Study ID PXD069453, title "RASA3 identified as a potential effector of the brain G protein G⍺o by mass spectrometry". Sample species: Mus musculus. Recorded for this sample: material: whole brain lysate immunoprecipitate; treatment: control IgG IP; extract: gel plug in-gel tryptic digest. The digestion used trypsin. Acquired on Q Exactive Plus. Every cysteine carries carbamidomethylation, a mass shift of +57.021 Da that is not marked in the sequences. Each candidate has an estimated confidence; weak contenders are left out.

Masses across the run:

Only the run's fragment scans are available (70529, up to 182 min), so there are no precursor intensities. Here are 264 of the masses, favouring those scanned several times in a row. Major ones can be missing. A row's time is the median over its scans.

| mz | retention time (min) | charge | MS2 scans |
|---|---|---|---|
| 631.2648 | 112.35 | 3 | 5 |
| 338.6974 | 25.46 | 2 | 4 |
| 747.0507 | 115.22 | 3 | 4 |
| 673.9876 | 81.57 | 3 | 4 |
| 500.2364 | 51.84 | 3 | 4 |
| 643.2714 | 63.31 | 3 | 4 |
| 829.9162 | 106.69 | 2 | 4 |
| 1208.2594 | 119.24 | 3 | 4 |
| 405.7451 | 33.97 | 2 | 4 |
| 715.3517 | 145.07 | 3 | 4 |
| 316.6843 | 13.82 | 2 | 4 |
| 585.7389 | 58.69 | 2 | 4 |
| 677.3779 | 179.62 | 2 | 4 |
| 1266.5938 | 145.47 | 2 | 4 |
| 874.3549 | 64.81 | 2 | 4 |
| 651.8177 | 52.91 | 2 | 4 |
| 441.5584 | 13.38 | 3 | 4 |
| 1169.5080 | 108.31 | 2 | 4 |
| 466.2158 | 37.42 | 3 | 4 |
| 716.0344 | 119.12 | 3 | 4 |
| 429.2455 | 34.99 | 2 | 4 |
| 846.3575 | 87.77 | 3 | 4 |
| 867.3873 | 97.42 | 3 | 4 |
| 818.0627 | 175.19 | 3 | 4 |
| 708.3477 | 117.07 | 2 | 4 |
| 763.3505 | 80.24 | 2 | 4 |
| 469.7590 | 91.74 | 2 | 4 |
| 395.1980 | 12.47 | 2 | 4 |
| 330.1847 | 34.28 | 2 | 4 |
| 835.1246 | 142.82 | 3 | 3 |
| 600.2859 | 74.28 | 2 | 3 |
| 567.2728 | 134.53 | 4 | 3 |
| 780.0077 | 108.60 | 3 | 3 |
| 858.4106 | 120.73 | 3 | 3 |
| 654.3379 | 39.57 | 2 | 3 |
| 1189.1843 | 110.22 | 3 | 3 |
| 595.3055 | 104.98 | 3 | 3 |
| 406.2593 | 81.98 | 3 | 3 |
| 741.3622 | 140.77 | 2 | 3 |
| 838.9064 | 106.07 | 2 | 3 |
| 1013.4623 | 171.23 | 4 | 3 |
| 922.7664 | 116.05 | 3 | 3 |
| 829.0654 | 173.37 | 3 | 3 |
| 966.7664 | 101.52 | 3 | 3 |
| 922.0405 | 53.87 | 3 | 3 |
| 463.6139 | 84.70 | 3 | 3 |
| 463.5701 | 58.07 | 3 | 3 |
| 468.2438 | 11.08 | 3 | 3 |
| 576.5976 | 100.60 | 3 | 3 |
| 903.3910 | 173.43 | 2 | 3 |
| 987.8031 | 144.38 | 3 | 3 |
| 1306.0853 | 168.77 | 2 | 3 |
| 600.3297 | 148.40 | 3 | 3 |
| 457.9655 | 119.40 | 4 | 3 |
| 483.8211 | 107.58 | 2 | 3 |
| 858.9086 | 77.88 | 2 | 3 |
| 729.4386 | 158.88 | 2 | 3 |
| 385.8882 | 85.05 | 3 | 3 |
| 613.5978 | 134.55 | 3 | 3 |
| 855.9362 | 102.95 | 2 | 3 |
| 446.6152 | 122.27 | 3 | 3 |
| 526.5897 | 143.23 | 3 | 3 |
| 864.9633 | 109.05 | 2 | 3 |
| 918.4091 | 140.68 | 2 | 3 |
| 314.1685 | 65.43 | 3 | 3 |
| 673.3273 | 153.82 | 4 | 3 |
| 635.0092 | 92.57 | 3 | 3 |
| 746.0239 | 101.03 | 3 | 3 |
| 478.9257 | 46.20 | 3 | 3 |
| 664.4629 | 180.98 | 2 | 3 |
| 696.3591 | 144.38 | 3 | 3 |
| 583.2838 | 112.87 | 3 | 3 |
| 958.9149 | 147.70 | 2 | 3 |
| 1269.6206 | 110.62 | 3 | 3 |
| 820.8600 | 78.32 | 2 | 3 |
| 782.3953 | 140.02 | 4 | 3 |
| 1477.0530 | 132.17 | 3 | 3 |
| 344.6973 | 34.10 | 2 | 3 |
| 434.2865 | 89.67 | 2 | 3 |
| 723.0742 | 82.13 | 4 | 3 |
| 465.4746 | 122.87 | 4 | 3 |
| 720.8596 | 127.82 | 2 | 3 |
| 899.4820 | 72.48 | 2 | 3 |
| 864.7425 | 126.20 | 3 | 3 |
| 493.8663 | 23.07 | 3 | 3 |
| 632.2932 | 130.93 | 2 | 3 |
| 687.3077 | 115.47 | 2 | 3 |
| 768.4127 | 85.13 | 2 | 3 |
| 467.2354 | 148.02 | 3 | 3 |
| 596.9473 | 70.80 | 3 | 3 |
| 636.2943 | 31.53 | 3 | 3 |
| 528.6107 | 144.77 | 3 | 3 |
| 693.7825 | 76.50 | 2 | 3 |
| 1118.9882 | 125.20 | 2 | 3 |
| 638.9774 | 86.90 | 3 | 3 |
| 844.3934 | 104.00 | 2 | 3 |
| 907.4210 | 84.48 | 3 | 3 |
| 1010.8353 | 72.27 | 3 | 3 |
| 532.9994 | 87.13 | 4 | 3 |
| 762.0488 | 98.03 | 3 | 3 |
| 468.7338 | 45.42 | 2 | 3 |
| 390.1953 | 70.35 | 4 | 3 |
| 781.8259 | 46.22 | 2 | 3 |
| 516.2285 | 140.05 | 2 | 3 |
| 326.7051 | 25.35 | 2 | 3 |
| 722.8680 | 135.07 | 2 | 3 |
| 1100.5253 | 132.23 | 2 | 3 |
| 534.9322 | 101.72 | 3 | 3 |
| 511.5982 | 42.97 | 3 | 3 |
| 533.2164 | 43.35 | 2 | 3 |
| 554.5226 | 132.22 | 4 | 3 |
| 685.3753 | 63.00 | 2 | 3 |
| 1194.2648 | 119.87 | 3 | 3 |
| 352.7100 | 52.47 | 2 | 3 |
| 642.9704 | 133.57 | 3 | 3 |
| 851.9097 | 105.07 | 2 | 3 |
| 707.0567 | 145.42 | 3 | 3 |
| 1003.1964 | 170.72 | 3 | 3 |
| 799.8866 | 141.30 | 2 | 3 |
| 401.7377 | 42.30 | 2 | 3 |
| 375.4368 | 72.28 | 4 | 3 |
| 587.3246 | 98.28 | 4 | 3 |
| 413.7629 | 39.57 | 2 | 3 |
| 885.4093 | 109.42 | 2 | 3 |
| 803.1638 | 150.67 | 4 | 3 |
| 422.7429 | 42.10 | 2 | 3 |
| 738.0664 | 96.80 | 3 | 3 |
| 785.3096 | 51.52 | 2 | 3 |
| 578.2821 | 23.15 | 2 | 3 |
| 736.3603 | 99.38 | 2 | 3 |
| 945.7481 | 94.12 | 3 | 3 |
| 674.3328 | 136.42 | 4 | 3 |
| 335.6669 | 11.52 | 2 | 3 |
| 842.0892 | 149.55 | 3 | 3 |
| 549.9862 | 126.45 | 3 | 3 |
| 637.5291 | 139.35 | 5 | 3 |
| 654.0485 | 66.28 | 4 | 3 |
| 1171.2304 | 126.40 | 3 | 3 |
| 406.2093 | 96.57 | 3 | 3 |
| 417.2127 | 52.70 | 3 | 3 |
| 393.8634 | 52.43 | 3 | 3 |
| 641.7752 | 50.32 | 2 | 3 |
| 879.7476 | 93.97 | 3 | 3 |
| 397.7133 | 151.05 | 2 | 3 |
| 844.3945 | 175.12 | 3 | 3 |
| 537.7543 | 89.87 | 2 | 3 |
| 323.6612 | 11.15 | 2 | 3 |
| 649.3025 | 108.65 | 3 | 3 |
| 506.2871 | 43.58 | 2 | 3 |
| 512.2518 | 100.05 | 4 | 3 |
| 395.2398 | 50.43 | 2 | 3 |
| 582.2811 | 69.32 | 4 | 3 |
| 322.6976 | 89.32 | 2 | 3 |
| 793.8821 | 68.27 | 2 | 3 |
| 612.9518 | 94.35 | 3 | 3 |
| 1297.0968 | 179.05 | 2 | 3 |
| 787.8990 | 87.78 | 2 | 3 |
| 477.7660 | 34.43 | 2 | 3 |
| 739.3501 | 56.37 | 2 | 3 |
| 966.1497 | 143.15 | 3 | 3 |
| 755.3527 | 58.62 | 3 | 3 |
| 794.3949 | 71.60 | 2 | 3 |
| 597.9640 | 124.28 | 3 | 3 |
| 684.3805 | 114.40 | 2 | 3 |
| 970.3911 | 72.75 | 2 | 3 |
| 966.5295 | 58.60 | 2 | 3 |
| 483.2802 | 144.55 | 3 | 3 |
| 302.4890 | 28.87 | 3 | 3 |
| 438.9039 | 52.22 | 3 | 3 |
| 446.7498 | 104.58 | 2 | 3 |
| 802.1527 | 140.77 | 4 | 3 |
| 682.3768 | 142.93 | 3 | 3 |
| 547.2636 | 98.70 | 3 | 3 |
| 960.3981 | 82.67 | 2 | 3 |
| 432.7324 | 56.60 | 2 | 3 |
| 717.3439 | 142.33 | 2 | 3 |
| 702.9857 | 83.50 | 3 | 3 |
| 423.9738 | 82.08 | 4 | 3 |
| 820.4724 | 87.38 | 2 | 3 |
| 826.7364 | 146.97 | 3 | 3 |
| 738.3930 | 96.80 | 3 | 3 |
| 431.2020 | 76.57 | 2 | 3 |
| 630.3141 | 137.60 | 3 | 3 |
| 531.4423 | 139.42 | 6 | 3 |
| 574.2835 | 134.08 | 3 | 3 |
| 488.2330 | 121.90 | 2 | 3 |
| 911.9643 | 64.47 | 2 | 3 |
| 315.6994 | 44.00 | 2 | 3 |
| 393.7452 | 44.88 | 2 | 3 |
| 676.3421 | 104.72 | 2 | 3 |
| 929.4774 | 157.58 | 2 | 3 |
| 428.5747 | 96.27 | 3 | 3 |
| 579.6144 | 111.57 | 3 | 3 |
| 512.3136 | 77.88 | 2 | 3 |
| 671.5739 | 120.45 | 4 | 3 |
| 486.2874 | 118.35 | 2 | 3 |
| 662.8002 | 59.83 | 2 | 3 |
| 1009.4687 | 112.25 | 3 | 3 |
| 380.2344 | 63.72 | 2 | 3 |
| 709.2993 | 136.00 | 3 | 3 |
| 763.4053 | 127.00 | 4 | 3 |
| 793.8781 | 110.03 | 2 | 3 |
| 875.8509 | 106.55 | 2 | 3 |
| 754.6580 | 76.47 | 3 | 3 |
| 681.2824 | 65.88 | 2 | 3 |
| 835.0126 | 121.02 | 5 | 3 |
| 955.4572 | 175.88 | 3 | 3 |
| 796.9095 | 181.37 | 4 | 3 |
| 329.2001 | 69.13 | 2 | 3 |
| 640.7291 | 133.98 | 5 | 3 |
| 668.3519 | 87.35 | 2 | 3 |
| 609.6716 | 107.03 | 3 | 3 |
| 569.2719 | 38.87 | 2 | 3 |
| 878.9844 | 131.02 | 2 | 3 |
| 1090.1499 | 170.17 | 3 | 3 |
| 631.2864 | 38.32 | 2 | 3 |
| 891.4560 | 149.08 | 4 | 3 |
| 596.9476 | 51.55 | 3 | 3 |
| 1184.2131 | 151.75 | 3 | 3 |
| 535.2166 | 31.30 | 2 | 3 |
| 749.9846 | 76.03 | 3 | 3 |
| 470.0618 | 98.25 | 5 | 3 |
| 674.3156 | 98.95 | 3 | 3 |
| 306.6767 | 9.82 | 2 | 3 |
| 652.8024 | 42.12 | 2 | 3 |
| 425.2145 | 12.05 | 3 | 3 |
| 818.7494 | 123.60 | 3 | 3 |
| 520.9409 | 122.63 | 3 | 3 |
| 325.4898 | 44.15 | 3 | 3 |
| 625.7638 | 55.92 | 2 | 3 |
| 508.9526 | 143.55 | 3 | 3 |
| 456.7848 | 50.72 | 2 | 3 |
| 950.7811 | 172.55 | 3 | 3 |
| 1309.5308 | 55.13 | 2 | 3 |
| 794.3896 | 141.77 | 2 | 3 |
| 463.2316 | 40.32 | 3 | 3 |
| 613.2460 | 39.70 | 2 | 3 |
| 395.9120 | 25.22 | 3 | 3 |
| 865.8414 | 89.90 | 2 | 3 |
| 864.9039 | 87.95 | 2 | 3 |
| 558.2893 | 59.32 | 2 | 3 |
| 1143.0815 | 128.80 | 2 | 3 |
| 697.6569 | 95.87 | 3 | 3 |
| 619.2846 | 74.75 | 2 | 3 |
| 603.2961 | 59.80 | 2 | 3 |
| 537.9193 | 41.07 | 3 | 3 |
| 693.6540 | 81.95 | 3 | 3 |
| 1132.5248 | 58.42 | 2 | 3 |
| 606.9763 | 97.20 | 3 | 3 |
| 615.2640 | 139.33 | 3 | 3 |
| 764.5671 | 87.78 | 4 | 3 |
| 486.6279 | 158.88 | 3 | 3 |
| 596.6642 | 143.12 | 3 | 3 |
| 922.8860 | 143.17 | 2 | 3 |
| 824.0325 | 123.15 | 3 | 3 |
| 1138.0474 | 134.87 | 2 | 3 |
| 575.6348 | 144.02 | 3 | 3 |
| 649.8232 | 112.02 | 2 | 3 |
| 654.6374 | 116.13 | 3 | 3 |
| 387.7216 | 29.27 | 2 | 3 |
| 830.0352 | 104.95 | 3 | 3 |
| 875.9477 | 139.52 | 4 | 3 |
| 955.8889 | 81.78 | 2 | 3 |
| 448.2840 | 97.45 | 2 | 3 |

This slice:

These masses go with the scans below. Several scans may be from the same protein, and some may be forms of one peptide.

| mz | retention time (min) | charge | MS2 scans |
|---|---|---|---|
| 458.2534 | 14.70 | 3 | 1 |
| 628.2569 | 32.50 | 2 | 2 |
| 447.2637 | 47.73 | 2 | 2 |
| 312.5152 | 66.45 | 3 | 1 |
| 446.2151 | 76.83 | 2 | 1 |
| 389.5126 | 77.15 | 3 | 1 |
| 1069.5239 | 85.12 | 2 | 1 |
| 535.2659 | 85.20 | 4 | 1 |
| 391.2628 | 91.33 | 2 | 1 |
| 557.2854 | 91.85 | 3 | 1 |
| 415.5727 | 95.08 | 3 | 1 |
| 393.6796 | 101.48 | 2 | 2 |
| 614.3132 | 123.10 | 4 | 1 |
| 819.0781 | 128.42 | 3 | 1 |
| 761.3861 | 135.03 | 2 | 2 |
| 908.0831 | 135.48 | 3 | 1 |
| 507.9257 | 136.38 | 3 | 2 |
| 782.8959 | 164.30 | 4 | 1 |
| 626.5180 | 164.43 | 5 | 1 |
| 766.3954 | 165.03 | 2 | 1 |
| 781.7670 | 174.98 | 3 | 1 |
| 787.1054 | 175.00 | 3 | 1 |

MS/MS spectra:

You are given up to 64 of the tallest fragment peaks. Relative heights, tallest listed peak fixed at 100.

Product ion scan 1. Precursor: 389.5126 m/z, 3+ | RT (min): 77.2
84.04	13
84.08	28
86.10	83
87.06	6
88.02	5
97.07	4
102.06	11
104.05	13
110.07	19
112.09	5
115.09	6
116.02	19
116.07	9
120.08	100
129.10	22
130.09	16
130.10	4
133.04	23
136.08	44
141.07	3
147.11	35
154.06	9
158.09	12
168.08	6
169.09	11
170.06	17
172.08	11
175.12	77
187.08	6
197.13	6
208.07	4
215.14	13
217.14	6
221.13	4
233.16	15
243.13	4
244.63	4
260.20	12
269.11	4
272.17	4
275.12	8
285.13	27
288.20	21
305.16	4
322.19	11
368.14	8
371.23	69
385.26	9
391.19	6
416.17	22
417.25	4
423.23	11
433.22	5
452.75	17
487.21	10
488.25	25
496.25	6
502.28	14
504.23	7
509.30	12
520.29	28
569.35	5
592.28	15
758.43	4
Fragment ions: {"104.05": "immonium M", "110.07": "immonium H", "112.09": "immonium R-NH3", "120.08": "immonium F", "133.04": "immonium C(cam)", "158.09": "y(1)-NH3", "175.12": "y(1)", "285.13": "b(2)", "305.16": "y(2)-NH3", "322.19": "y(2)", "416.17": "b(3)", "423.23": "y(3)", "487.21": "b(4)", "502.28": "y(4)-H2O", "520.29": "y(4)"}
Proposed peptide: FHMACPTFR (confidence 99%)

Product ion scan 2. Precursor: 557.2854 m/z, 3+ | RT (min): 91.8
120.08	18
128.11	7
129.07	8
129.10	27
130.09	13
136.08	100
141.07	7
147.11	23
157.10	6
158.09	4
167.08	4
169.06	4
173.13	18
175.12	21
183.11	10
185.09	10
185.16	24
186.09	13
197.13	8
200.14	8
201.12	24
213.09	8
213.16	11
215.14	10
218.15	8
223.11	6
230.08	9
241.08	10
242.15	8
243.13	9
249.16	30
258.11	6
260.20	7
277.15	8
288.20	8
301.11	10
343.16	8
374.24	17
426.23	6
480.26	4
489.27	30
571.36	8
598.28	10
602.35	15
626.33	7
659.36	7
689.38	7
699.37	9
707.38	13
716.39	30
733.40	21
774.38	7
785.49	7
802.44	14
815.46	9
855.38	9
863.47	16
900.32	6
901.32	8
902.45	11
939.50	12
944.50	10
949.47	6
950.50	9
Fragment ions: {"129.10": "y(1)-H2O", "130.09": "y(1)-NH3", "147.11": "y(1)", "158.09": "a(2)", "169.06": "b(2)-NH3", "186.09": "b(2)", "260.20": "y(2)", "301.11": "b(3)", "343.16": "internal-EVN", "374.24": "y(3)", "426.23": "internal-PSLQ", "489.27": "y(4)", "598.28": "b(6)", "602.35": "y(5)", "699.37": "y(6)-NH3", "716.39": "y(6)", "815.46": "y(7)", "855.38": "b(8)", "944.50": "y(8)"}
Proposed peptide: ANDPSLQEVNLN(deam)NIK (confidence 95%)

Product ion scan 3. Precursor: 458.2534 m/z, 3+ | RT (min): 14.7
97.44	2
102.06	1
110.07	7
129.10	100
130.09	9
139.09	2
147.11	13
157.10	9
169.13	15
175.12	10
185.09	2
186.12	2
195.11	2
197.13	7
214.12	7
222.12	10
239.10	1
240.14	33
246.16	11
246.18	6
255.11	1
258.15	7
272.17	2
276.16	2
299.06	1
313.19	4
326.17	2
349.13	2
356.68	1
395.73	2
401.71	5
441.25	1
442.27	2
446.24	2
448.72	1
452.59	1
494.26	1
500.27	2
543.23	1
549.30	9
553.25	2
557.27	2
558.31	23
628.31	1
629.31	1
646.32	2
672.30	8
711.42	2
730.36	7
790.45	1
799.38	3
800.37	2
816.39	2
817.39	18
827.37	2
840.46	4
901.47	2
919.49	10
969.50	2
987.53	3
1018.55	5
Fragment ions: {"102.06": "a(1)", "129.10": "y(1)-H2O", "130.09": "y(1)-NH3", "147.11": "y(1)", "240.14": "b(2)-H2O", "258.15": "b(2)", "276.16": "y(2)", "326.17": "internal-PVE", "395.73": "y(6)²⁺", "452.59": "precursor-NH3³⁺", "549.30": "b(9)²⁺", "558.31": "y(9)²⁺", "711.42": "internal-PVETRK", "790.45": "y(6)", "840.46": "b(7)", "901.47": "y(7)-H2O", "919.49": "y(7)", "1018.55": "y(8)"}
Proposed peptide: EKPVETRKEEK (confidence 99%)

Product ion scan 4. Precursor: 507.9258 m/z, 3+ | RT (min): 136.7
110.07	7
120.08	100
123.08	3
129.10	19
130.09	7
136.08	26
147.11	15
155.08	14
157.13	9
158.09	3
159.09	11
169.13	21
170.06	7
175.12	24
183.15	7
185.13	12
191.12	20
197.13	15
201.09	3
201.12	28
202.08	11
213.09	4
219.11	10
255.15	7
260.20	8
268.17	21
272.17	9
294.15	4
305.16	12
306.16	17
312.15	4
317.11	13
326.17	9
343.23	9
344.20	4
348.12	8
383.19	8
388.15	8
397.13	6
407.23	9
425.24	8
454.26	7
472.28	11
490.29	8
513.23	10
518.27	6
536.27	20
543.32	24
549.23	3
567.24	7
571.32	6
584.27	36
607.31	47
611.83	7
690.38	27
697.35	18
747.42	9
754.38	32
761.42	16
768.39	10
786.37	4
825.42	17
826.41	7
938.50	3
Fragment ions: {"120.08": "immonium F", "129.10": "y(1)-H2O", "130.09": "y(1)-NH3", "147.11": "y(1)", "157.13": "internal-AL-CO", "169.13": "internal-PV-CO", "185.13": "internal-AL", "191.12": "internal-AF-CO", "197.13": "internal-PV", "201.09": "internal-AE", "202.08": "b(2)", "213.09": "internal-DP", "219.11": "internal-AF", "260.20": "y(2)", "268.17": "internal-PVA", "312.15": "internal-DPV", "317.11": "b(3)", "343.23": "y(3)-CH4SO", "348.12": "internal-AEM(ox)", "383.19": "internal-DPVA", "397.13": "b(4)-NH3", "407.23": "y(3)", "472.28": "y(4)-CH4SO", "513.23": "b(5)", "518.27": "y(4)-H2O", "536.27": "y(4)", "543.32": "y(5)-CH4SO", "567.24": "b(6)-NH3", "584.27": "b(6)", "607.31": "y(5)", "690.38": "y(6)-CH4SO", "697.35": "b(7)", "754.38": "y(6)", "761.42": "y(7)-CH4SO", "768.39": "b(8)", "825.42": "y(7)", "938.50": "y(8)"}
Proposed peptide: SNDPVALAFAEM(ox)LK (confidence 99%)

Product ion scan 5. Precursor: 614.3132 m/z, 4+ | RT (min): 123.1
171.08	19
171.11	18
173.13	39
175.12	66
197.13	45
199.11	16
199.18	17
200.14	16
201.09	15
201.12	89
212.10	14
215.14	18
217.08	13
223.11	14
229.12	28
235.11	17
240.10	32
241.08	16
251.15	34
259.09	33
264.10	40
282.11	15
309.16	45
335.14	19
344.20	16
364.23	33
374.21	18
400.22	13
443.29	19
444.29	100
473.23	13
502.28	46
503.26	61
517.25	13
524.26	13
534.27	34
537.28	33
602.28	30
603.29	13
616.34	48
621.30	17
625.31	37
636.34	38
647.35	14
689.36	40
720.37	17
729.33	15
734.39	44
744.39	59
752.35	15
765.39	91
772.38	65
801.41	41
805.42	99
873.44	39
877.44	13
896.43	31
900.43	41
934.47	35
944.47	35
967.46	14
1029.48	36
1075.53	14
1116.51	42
Fragment ions: {"200.14": "b(2)", "517.25": "y(4)-NH3", "534.27": "y(4)", "647.35": "y(5)", "734.39": "y(6)", "801.41": "b(7)", "805.42": "y(7)", "934.47": "y(8)"}
Proposed peptide: AKPVFEEPPNPTNVEASLQQMK (confidence 90%)
Another precursor seems to contribute: HSQALVEMAEQLEQAR/3 at m/z 613.97, with y(1) 175.12, y(3) 374.21, y(4) 503.26, b(5) 537.28, y(5) 616.34, b(6) 636.34, b(7) 765.39, y(7) 873.44, b(8) 896.43, y(8) 944.47, b(9) 967.46

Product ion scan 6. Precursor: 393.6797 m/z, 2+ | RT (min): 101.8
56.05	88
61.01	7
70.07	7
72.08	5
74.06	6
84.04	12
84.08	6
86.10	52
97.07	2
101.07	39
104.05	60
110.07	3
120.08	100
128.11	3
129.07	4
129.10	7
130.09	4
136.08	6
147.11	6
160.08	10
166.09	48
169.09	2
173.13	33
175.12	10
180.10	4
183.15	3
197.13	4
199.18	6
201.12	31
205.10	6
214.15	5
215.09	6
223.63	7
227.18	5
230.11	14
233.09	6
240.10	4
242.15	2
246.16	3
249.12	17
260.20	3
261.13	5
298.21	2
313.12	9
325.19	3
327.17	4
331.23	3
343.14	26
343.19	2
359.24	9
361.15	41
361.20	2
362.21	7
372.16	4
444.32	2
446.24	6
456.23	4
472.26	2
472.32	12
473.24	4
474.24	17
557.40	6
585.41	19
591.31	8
Fragment ions: no ion series assigned
Proposed peptide: unassigned

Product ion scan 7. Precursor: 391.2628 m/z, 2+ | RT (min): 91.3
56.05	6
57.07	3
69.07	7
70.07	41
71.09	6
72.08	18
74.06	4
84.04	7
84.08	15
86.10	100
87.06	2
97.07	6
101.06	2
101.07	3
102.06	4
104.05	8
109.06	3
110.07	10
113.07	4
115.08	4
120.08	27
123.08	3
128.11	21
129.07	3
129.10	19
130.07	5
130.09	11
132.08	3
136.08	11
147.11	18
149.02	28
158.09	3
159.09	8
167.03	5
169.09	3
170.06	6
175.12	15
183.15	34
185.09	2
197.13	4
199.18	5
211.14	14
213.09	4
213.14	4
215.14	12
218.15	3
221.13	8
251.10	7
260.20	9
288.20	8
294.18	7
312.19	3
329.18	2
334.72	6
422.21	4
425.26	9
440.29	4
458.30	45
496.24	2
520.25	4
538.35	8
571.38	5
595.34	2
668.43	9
Fragment ions: {"70.07": "immonium P", "74.06": "immonium T", "84.08": "immonium K-NH3", "86.10": "immonium L/I", "129.10": "y(1)-H2O", "130.09": "y(1)-NH3", "147.11": "y(1)", "183.15": "a(2)", "197.13": "internal-TL-H2O", "211.14": "b(2)", "215.14": "internal-TL", "260.20": "y(2)", "294.18": "internal-IPT-H2O", "312.19": "internal-IPT", "334.72": "y(6)²⁺", "440.29": "y(4)-H2O", "458.30": "y(4)", "571.38": "y(5)", "668.43": "y(6)"}
Proposed peptide: IPIPTLK (confidence 75%)

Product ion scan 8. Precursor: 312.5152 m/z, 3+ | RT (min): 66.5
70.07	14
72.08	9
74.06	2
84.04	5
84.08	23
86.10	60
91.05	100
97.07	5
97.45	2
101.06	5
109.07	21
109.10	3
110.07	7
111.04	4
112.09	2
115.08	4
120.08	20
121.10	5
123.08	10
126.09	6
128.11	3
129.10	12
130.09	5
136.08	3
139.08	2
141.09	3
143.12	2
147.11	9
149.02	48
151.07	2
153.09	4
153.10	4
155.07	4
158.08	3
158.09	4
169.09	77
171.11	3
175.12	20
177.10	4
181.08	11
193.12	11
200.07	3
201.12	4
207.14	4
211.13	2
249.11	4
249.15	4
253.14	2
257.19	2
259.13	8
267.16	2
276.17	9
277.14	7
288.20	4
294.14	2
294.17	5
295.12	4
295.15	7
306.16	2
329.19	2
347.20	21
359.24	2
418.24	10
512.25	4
Fragment ions: {"74.06": "immonium T", "84.08": "immonium K-NH3", "86.10": "immonium L/I", "112.09": "immonium R-NH3", "120.08": "immonium F", "143.12": "a(1)", "158.09": "y(1)-NH3", "171.11": "b(1)", "175.12": "y(1)", "276.17": "y(2)", "329.19": "y(3)-H2O", "347.20": "y(3)", "418.24": "y(4)"}
Proposed peptide: (ac)-KFSLAATR (confidence 30%)

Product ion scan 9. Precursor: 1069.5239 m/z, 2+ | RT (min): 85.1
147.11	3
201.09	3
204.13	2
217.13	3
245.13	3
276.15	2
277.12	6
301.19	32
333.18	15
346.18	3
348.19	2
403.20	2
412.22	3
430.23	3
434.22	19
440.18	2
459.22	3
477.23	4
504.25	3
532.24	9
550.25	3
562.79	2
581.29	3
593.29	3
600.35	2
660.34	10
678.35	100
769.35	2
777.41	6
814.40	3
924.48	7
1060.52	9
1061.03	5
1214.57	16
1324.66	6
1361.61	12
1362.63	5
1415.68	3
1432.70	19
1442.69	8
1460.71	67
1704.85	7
Fragment ions: {"147.11": "y(1)", "201.09": "b(2)", "217.13": "internal-PF-CO", "245.13": "internal-PF", "276.15": "y(2)", "333.18": "y(3)", "346.18": "internal-PFT", "434.22": "y(4)", "459.22": "internal-DFVP", "532.24": "internal-PFTGE", "581.29": "y(5)", "660.34": "y(6)-H2O", "678.35": "y(6)", "777.41": "y(7)", "814.40": "b(7)", "924.48": "y(8)", "1060.52": "precursor-H2O²⁺", "1214.57": "b(10)", "1324.66": "y(11)", "1432.70": "a(12)", "1442.69": "b(12)-H2O", "1460.71": "b(12)"}
Proposed peptide: EALEQKDREDFVPFTGEK (confidence 99%)

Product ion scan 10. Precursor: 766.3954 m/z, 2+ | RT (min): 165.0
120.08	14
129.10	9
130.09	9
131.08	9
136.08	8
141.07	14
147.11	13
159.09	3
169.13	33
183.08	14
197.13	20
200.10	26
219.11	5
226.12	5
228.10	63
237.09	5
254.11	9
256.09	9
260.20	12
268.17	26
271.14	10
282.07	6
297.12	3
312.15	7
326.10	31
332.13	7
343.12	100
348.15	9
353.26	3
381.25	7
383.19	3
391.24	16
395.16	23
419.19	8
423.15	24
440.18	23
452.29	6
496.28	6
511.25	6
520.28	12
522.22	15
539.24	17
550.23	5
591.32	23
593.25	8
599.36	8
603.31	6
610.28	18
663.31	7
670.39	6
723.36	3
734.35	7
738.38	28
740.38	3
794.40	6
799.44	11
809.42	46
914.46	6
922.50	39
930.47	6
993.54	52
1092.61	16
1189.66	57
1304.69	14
Fragment ions: {"120.08": "immonium F", "129.10": "y(1)-H2O", "130.09": "y(1)-NH3", "147.11": "y(1)", "169.13": "internal-PV-CO", "197.13": "internal-PV", "200.10": "a(2)", "219.11": "internal-AF", "228.10": "b(2)", "260.20": "y(2)", "268.17": "internal-PVA", "312.15": "internal-DPV", "326.10": "b(3)-NH3", "332.13": "internal-AEM", "343.12": "b(3)", "348.15": "internal-FAE", "381.25": "internal-PVAL", "383.19": "internal-DPVA", "391.24": "y(3)", "419.19": "internal-AFAE", "423.15": "b(4)-NH3", "440.18": "b(4)", "452.29": "internal-PVALA", "511.25": "a(5)", "520.28": "y(4)", "522.22": "b(5)-NH3", "539.24": "b(5)", "591.32": "y(5)", "593.25": "b(6)-NH3", "599.36": "internal-PVALAF", "610.28": "b(6)", "723.36": "b(7)", "738.38": "y(6)", "794.40": "b(8)", "809.42": "y(7)", "922.50": "y(8)", "993.54": "y(9)", "1092.61": "y(10)", "1189.66": "y(11)", "1304.69": "y(12)"}
Proposed peptide: (+26)-SNDPVALAFAEMLK (confidence 70%)

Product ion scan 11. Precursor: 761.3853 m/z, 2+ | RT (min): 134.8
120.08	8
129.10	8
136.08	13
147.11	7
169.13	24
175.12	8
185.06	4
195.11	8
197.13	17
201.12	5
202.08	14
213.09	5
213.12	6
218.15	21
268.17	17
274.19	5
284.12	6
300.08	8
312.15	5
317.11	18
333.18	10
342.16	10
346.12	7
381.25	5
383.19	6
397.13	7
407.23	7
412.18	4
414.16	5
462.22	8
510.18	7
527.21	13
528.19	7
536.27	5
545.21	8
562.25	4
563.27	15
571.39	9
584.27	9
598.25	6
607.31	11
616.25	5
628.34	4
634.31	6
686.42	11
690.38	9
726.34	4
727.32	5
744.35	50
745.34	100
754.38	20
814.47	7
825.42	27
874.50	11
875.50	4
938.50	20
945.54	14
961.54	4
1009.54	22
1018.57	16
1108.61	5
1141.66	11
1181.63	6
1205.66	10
The same neutral mass as scan 4, at another charge, but 2 min earlier. Shared peaks include scan 4's b(6), y(1), y(3), y(4), y(5), y(6), y(7) and y(8).
Fragment ions: {"120.08": "immonium F", "129.10": "y(1)-H2O", "147.11": "y(1)", "185.06": "b(2)-NH3", "202.08": "b(2)", "268.17": "internal-PVA", "300.08": "b(3)-NH3", "312.15": "internal-DPV", "317.11": "b(3)", "381.25": "internal-PVAL", "383.19": "internal-DPVA", "397.13": "b(4)-NH3", "407.23": "y(3)", "414.16": "b(4)", "536.27": "y(4)", "584.27": "b(6)", "607.31": "y(5)", "690.38": "y(6)-CH4SO", "754.38": "y(6)", "825.42": "y(7)", "874.50": "y(8)-CH4SO", "938.50": "y(8)", "945.54": "y(9)-CH4SO", "1009.54": "y(9)", "1108.61": "y(10)", "1141.66": "y(11)-CH4SO", "1205.66": "y(11)"}
Proposed peptide: SNDPVALAFAEM(ox)LK (confidence 99%)

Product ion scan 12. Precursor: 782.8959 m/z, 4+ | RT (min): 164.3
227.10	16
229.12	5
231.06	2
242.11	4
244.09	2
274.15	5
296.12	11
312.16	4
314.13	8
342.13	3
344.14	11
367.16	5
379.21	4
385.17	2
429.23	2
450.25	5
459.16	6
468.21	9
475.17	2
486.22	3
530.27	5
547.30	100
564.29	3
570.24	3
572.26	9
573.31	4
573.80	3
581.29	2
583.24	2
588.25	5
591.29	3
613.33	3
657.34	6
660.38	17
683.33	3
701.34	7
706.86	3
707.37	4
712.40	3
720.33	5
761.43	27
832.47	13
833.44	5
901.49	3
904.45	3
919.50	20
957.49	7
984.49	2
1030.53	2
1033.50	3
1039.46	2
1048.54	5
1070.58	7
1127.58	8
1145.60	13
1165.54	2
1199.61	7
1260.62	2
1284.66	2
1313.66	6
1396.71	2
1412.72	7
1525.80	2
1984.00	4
Fragment ions: {"227.10": "internal-PE", "229.12": "internal-LD", "231.06": "internal-DD", "244.09": "internal-EN", "274.15": "y(5)²⁺", "296.12": "internal-PES-H2O", "312.16": "b(3)-H2O", "314.13": "internal-PES", "342.13": "internal-DPE", "344.14": "internal-LDD", "379.21": "y(3)", "385.17": "internal-PESA", "450.25": "y(4)", "475.17": "internal-SEEE", "486.22": "internal-PESAT", "530.27": "y(5)-NH3", "547.30": "y(5)", "564.29": "y(11)-H2O²⁺", "570.24": "b(5)-H2O", "573.31": "y(11)²⁺", "588.25": "b(5)", "657.34": "b(11)²⁺", "660.38": "y(6)", "683.33": "b(6)-H2O", "701.34": "b(6)", "706.86": "b(12)²⁺", "707.37": "b(12)²⁺ iso1", "761.43": "y(7)", "832.47": "y(8)", "901.49": "y(9)-H2O", "919.50": "y(9)", "957.49": "b(8)", "1030.53": "y(10)-H2O", "1048.54": "y(10)", "1070.58": "b(9)", "1127.58": "y(11)-H2O", "1145.60": "y(11)", "1199.61": "b(10)", "1260.62": "y(12)", "1313.66": "b(11)", "1412.72": "b(12)", "1525.80": "b(13)", "1984.00": "b(17)"}
Proposed peptide: LSEEELKQLENVLDDLDPESATLPAGFR (confidence 99%)

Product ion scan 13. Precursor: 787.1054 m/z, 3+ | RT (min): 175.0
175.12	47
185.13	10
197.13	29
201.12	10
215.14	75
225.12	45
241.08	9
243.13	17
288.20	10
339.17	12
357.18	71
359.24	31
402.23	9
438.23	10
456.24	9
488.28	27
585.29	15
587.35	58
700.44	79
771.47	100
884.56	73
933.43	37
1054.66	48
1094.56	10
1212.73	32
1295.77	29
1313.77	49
Fragment ions: {"175.12": "y(1)", "185.13": "internal-LA", "215.14": "a(2)", "225.12": "b(2)-H2O", "243.13": "b(2)", "288.20": "y(2)", "339.17": "b(3)-H2O", "357.18": "b(3)", "359.24": "y(3)", "438.23": "b(4)-H2O", "456.24": "b(4)", "488.28": "y(4)", "585.29": "b(5)", "587.35": "y(5)", "700.44": "y(6)", "771.47": "y(7)", "884.56": "y(8)", "933.43": "b(8)", "1054.66": "y(10)", "1212.73": "y(12)", "1295.77": "y(13)-H2O", "1313.77": "y(13)"}
Proposed peptide: (ac)-SLNVESNFITGTGILALVEALR (confidence 85%)

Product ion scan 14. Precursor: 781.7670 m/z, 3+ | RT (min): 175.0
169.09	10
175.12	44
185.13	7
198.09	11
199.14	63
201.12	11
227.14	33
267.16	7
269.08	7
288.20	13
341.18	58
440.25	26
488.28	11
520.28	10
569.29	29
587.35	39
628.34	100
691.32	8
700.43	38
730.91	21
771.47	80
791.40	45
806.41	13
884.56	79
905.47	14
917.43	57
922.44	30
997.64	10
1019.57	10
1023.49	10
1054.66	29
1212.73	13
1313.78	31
Against scan 13, this peptide measures about 16.02 Da lighter. Recurring here: that scan's y(4), y(5), y(6), y(7), y(8), y(10), y(12) and y(13). Moved by the same mass: scan 13's b(8) to 917.43.
Fragment ions: {"175.12": "y(1)", "185.13": "internal-LA", "199.14": "a(2)", "227.14": "b(2)", "288.20": "y(2)", "341.18": "b(3)", "440.25": "b(4)", "488.28": "y(4)", "569.29": "b(5)", "587.35": "y(5)", "700.43": "y(6)", "771.47": "y(7)", "884.56": "y(8)", "917.43": "b(8)", "997.64": "y(9)", "1054.66": "y(10)", "1212.73": "y(12)", "1313.78": "y(13)"}
Proposed peptide: (+26)-SLNVESNFITGTGILALVEALR (confidence 85%)

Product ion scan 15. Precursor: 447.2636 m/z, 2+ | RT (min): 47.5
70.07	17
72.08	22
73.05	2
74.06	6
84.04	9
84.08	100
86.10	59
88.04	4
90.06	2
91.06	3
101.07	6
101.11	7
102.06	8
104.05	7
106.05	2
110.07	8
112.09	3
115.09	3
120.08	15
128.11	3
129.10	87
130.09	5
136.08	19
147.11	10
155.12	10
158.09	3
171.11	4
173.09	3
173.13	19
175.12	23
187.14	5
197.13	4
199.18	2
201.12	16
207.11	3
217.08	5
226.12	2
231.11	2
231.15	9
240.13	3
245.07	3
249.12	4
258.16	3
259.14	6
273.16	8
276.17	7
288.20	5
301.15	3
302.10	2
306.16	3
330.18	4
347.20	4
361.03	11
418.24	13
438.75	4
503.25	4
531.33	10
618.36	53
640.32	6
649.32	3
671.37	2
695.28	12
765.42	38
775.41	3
Fragment ions: {"74.06": "immonium T", "84.08": "immonium K-NH3", "86.10": "immonium L/I", "101.11": "a(1)", "112.09": "immonium R-NH3", "120.08": "immonium F", "158.09": "y(1)-NH3", "175.12": "y(1)", "258.16": "b(2)-H2O", "259.14": "b(2)-NH3", "276.17": "b(2)", "330.18": "y(3)-NH3", "347.20": "y(3)", "418.24": "y(4)", "438.75": "precursor-NH3²⁺", "531.33": "y(5)", "618.36": "b(6)", "765.42": "y(7)"}
Proposed peptide: KFSLAATR (confidence 99%)

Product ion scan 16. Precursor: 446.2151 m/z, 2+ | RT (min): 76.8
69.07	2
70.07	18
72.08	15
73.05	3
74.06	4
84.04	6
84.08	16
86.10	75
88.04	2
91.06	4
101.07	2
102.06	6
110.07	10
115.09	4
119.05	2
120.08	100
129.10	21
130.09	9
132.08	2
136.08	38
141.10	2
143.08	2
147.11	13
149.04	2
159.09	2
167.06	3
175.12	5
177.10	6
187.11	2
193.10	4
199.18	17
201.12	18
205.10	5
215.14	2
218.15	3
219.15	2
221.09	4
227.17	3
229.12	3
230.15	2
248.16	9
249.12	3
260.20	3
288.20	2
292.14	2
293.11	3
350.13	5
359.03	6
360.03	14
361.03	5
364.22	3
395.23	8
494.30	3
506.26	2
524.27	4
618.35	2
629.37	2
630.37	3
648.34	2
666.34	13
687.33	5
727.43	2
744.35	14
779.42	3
Fragment ions: {"74.06": "immonium T", "84.08": "immonium K-NH3", "120.08": "immonium F", "129.10": "y(1)-H2O", "130.09": "y(1)-NH3", "136.08": "immonium Y", "147.11": "y(1)", "177.10": "a(2)", "205.10": "b(2)", "230.15": "y(2)-H2O", "248.16": "y(2)", "350.13": "internal-GYQ(deam)", "395.23": "y(3)", "506.26": "y(4)-H2O", "524.27": "y(4)", "687.33": "y(5)", "744.35": "y(6)"}
Proposed peptide: FGYQ(deam)FTK (confidence 99%)

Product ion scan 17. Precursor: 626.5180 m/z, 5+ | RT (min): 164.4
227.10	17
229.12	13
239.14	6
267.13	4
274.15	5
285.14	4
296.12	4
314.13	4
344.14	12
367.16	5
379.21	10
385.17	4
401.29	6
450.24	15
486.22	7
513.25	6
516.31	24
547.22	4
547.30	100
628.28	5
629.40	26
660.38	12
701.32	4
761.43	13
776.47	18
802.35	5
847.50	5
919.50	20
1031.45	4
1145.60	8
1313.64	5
The same neutral mass as scan 12, in a different charge state and at about the same time. Recurring here: scan 12's y(3), y(4), y(5), y(5)²⁺, y(6), y(7), y(9) and y(11).
Fragment ions: {"227.10": "internal-PE", "229.12": "internal-LD", "274.15": "y(5)²⁺", "296.12": "internal-PES-H2O", "314.13": "internal-PES", "344.14": "internal-LDD", "379.21": "y(3)", "385.17": "internal-PESA", "450.24": "y(4)", "486.22": "internal-PESAT", "547.30": "y(5)", "660.38": "y(6)", "701.32": "b(6)", "761.43": "y(7)", "919.50": "y(9)", "1145.60": "y(11)", "1313.64": "b(11)"}
Proposed peptide: LSEEELKQLENVLDDLDPESATLPAGFR (confidence 90%)

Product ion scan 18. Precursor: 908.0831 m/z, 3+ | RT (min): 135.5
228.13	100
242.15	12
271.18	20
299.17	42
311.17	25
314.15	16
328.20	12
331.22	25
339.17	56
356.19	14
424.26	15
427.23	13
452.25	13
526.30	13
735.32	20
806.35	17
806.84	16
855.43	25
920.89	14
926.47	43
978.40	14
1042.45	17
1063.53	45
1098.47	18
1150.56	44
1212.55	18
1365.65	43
Fragment ions: {"228.13": "b(3)", "242.15": "internal-IQ", "271.18": "a(4)", "299.17": "b(4)", "328.20": "a(5)", "331.22": "y(2)", "356.19": "b(5)", "526.30": "b(7)", "735.32": "y(5)", "806.84": "y(13)²⁺", "920.89": "y(15)²⁺", "978.40": "y(16)²⁺", "1042.45": "y(17)²⁺", "1212.55": "y(21)²⁺"}
Proposed peptide: GAVAGGLIQDLDN(deam)CSVMAVDCEDRR (confidence 75%)

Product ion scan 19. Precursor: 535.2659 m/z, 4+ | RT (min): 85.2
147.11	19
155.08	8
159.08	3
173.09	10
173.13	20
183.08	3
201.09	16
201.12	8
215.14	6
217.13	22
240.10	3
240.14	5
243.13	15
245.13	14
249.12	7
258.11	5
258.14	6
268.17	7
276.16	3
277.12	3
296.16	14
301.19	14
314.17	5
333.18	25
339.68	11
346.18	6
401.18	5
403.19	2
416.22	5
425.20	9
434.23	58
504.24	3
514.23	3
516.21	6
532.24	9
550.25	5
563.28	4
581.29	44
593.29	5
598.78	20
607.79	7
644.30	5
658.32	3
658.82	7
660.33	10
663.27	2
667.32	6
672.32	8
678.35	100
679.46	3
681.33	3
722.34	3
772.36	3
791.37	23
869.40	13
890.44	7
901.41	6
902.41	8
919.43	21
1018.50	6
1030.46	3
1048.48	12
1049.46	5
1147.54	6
The same neutral mass as scan 9, in a different charge state and at about the same time. Recurring here: scan 9's b(2), y(1), y(2), y(3), y(4), y(5) and y(6).
Fragment ions: {"147.11": "y(1)", "159.08": "internal-TG", "173.09": "a(2)", "183.08": "b(2)-H2O", "201.09": "b(2)", "215.14": "internal-LE-CO", "217.13": "internal-PF-CO", "240.10": "internal-EQ-H2O", "243.13": "internal-LE", "245.13": "internal-PF", "249.12": "internal-FT", "258.11": "internal-EQ", "258.14": "y(2)-H2O", "276.16": "y(2)", "296.16": "b(3)-H2O", "314.17": "b(3)", "333.18": "y(3)", "339.68": "y(6)²⁺", "346.18": "internal-PFT", "401.18": "internal-DRE", "416.22": "y(4)-H2O", "425.20": "b(4)-H2O", "434.23": "y(4)", "516.21": "internal-DRED", "532.24": "internal-PFTGE", "581.29": "y(5)", "598.78": "b(10)-H2O²⁺", "607.79": "b(10)²⁺", "660.33": "y(6)-H2O", "672.32": "b(11)-H2O²⁺", "678.35": "y(6)", "722.34": "b(12)-NH3²⁺"}
Proposed peptide: EALEQKDREDFVPFTGEK (confidence 99%)

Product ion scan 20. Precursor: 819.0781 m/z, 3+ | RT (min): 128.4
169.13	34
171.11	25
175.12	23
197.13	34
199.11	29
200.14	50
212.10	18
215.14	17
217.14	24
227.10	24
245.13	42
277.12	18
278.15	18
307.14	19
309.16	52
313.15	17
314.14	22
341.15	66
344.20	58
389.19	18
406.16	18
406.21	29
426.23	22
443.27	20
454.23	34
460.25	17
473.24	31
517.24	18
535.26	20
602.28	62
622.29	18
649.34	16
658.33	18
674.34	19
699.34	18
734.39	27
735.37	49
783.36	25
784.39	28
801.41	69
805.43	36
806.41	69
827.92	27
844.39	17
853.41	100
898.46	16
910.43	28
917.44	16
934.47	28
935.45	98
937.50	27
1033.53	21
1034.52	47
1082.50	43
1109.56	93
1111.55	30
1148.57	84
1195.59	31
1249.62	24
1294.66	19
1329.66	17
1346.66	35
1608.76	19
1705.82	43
Relative to scan 5, this peptide measures about 0.99 Da heavier. The peaks in common include that scan's b(2) and b(7). Moved by the same mass: that scan's y(4) to 535.26, y(6) to 735.37, y(7) to 806.41, y(8) to 935.45.
Fragment ions: {"200.14": "b(2)", "278.15": "y(2)", "309.16": "internal-PPN", "313.15": "internal-NPT", "344.20": "internal-PVF", "389.19": "y(3)-NH3", "406.16": "internal-FEE", "406.21": "y(3)", "473.24": "internal-PVFE", "517.24": "y(4)-H2O", "535.26": "y(4)", "602.28": "internal-PVFEE", "699.34": "internal-PVFEEP", "735.37": "y(6)", "784.39": "b(7)-NH3", "801.41": "b(7)", "806.41": "y(7)", "827.92": "y(15)²⁺", "898.46": "b(8)", "917.44": "y(8)-H2O", "935.45": "y(8)", "1034.52": "y(9)", "1109.56": "b(10)", "1148.57": "y(10)", "1249.62": "y(11)", "1329.66": "y(12)-NH3", "1346.66": "y(12)"}
Proposed peptide: AKPVFEEPPNPTNVEASLQ(deam)QMK (confidence 95%)

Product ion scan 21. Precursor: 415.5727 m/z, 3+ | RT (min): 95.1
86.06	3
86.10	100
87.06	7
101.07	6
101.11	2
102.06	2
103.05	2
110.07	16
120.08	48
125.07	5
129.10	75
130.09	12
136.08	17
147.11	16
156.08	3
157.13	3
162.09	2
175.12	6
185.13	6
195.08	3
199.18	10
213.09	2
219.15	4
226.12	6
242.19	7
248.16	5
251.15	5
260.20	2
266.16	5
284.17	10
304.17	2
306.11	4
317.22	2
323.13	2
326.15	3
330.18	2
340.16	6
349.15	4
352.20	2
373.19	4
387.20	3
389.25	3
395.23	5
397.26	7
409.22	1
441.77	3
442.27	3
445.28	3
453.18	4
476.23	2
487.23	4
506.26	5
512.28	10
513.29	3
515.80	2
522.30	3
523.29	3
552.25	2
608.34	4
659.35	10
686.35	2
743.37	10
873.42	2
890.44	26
Relative to scan 16, this peptide measures about 353.28 Da heavier. Recurring here: that scan's y(1), y(2) and y(3).
Fragment ions: {"86.10": "immonium L/I", "101.07": "immonium Q", "101.11": "immonium K", "120.08": "immonium F", "129.10": "y(1)-H2O", "130.09": "y(1)-NH3", "136.08": "immonium Y", "147.11": "y(1)", "199.18": "a(2)", "242.19": "internal-LK", "248.16": "y(2)", "349.15": "internal-GYQ", "389.25": "internal-LKF", "395.23": "y(3)", "506.26": "y(4)-NH3", "523.29": "y(4)", "686.35": "y(5)", "743.37": "y(6)", "873.42": "y(7)-NH3", "890.44": "y(7)"}
Proposed peptide: ILKFGYQFTK (confidence 99%)

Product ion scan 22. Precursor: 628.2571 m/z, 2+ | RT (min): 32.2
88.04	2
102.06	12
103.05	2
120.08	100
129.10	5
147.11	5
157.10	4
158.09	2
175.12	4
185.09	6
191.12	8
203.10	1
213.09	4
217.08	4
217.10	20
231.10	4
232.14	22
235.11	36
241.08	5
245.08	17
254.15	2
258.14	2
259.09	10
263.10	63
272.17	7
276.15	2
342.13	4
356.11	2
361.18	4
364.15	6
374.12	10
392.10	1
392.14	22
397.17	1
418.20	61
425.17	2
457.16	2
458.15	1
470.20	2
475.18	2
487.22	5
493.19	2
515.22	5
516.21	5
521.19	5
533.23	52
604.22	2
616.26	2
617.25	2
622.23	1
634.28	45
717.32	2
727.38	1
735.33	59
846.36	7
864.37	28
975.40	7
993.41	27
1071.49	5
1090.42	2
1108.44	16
Fragment ions: {"88.04": "immonium D", "102.06": "immonium E", "120.08": "immonium F", "158.09": "y(1)-NH3", "175.12": "y(1)", "185.09": "internal-TT-H2O", "203.10": "internal-TT", "213.09": "internal-ET-H2O", "217.08": "internal-TN(deam)", "231.10": "internal-ET", "232.14": "y(2)", "235.11": "a(2)", "241.08": "internal-EE-H2O", "245.08": "internal-DE", "259.09": "internal-EE", "263.10": "b(2)", "356.11": "internal-DEE-H2O", "361.18": "y(3)", "364.15": "a(3)", "374.12": "internal-DEE", "392.14": "b(3)", "418.20": "y(4)", "493.19": "a(4)", "515.22": "y(5)-H2O", "516.21": "y(5)-NH3", "521.19": "b(4)", "533.23": "y(5)", "604.22": "b(5)-H2O", "616.26": "y(6)-H2O", "617.25": "y(6)-NH3", "622.23": "b(5)", "634.28": "y(6)", "717.32": "y(7)-H2O", "735.33": "y(7)", "846.36": "y(8)-H2O", "864.37": "y(8)", "975.40": "y(9)-H2O", "993.41": "y(9)", "1108.44": "y(10)"}
Proposed peptide: FDEETTN(deam)GEGR (confidence 99%)

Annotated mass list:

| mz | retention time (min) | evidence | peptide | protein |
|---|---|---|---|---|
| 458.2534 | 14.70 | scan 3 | EKPVETRKEEK | Tmod2 |
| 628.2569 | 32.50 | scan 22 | FDEETTN(deam)GEGR | Tmod2 |
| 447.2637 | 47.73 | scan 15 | KFSLAATR | Tmod2 |
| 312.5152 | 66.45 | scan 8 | (ac)-KFSLAATR (only a guess) | Tmod2, if the peptide is right |
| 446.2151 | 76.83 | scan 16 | FGYQ(deam)FTK | Tmod2 |
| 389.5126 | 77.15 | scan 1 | FHMACPTFR | Fbxo3 |
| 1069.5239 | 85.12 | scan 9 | EALEQKDREDFVPFTGEK | Tmod2 |
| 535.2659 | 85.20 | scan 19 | EALEQKDREDFVPFTGEK | Tmod2 |
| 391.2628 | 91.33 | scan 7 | IPIPTLK (uncertain) | Tmod2 (or a close relative), if the peptide is right |
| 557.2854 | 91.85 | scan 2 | ANDPSLQEVNLN(deam)NIK | Tmod2 |
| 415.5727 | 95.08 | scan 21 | ILKFGYQFTK | Tmod2 |
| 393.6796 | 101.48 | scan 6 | not assigned | - |
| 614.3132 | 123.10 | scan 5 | AKPVFEEPPNPTNVEASLQQMK | Tmod2 |
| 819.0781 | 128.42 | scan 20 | AKPVFEEPPNPTNVEASLQ(deam)QMK | Tmod2 |
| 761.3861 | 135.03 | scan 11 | SNDPVALAFAEM(ox)LK | Tmod2 |
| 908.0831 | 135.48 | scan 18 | GAVAGGLIQDLDN(deam)CSVMAVDCEDRR (uncertain) | Appl2, if the peptide is right |
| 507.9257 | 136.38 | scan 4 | SNDPVALAFAEM(ox)LK | Tmod2 |
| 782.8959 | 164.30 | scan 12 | LSEEELKQLENVLDDLDPESATLPAGFR | Tmod2 |
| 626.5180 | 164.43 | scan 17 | LSEEELKQLENVLDDLDPESATLPAGFR | Tmod2 |
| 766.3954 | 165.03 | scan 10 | (+26)-SNDPVALAFAEMLK (uncertain) | Tmod2, if the peptide is right |
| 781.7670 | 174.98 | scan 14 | (+26)-SLNVESNFITGTGILALVEALR | Tmod2 |
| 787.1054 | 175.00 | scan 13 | (ac)-SLNVESNFITGTGILALVEALR | Tmod2 |

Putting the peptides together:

- Scans 2, 3, 4, 5, 9, 11, 12, 13, 14, 15, 16, 17, 19, 20, 21 and 22: 11 peptides of Tropomodulin-2 (Tmod2, Q9JKK7). These scans cover residues 24-51, 76-93, 102-112, 149-159, 172-208, 230-251, 258-279 and 314-323 of its 351 residues. Scans 7, 8 and 10 may belong here too.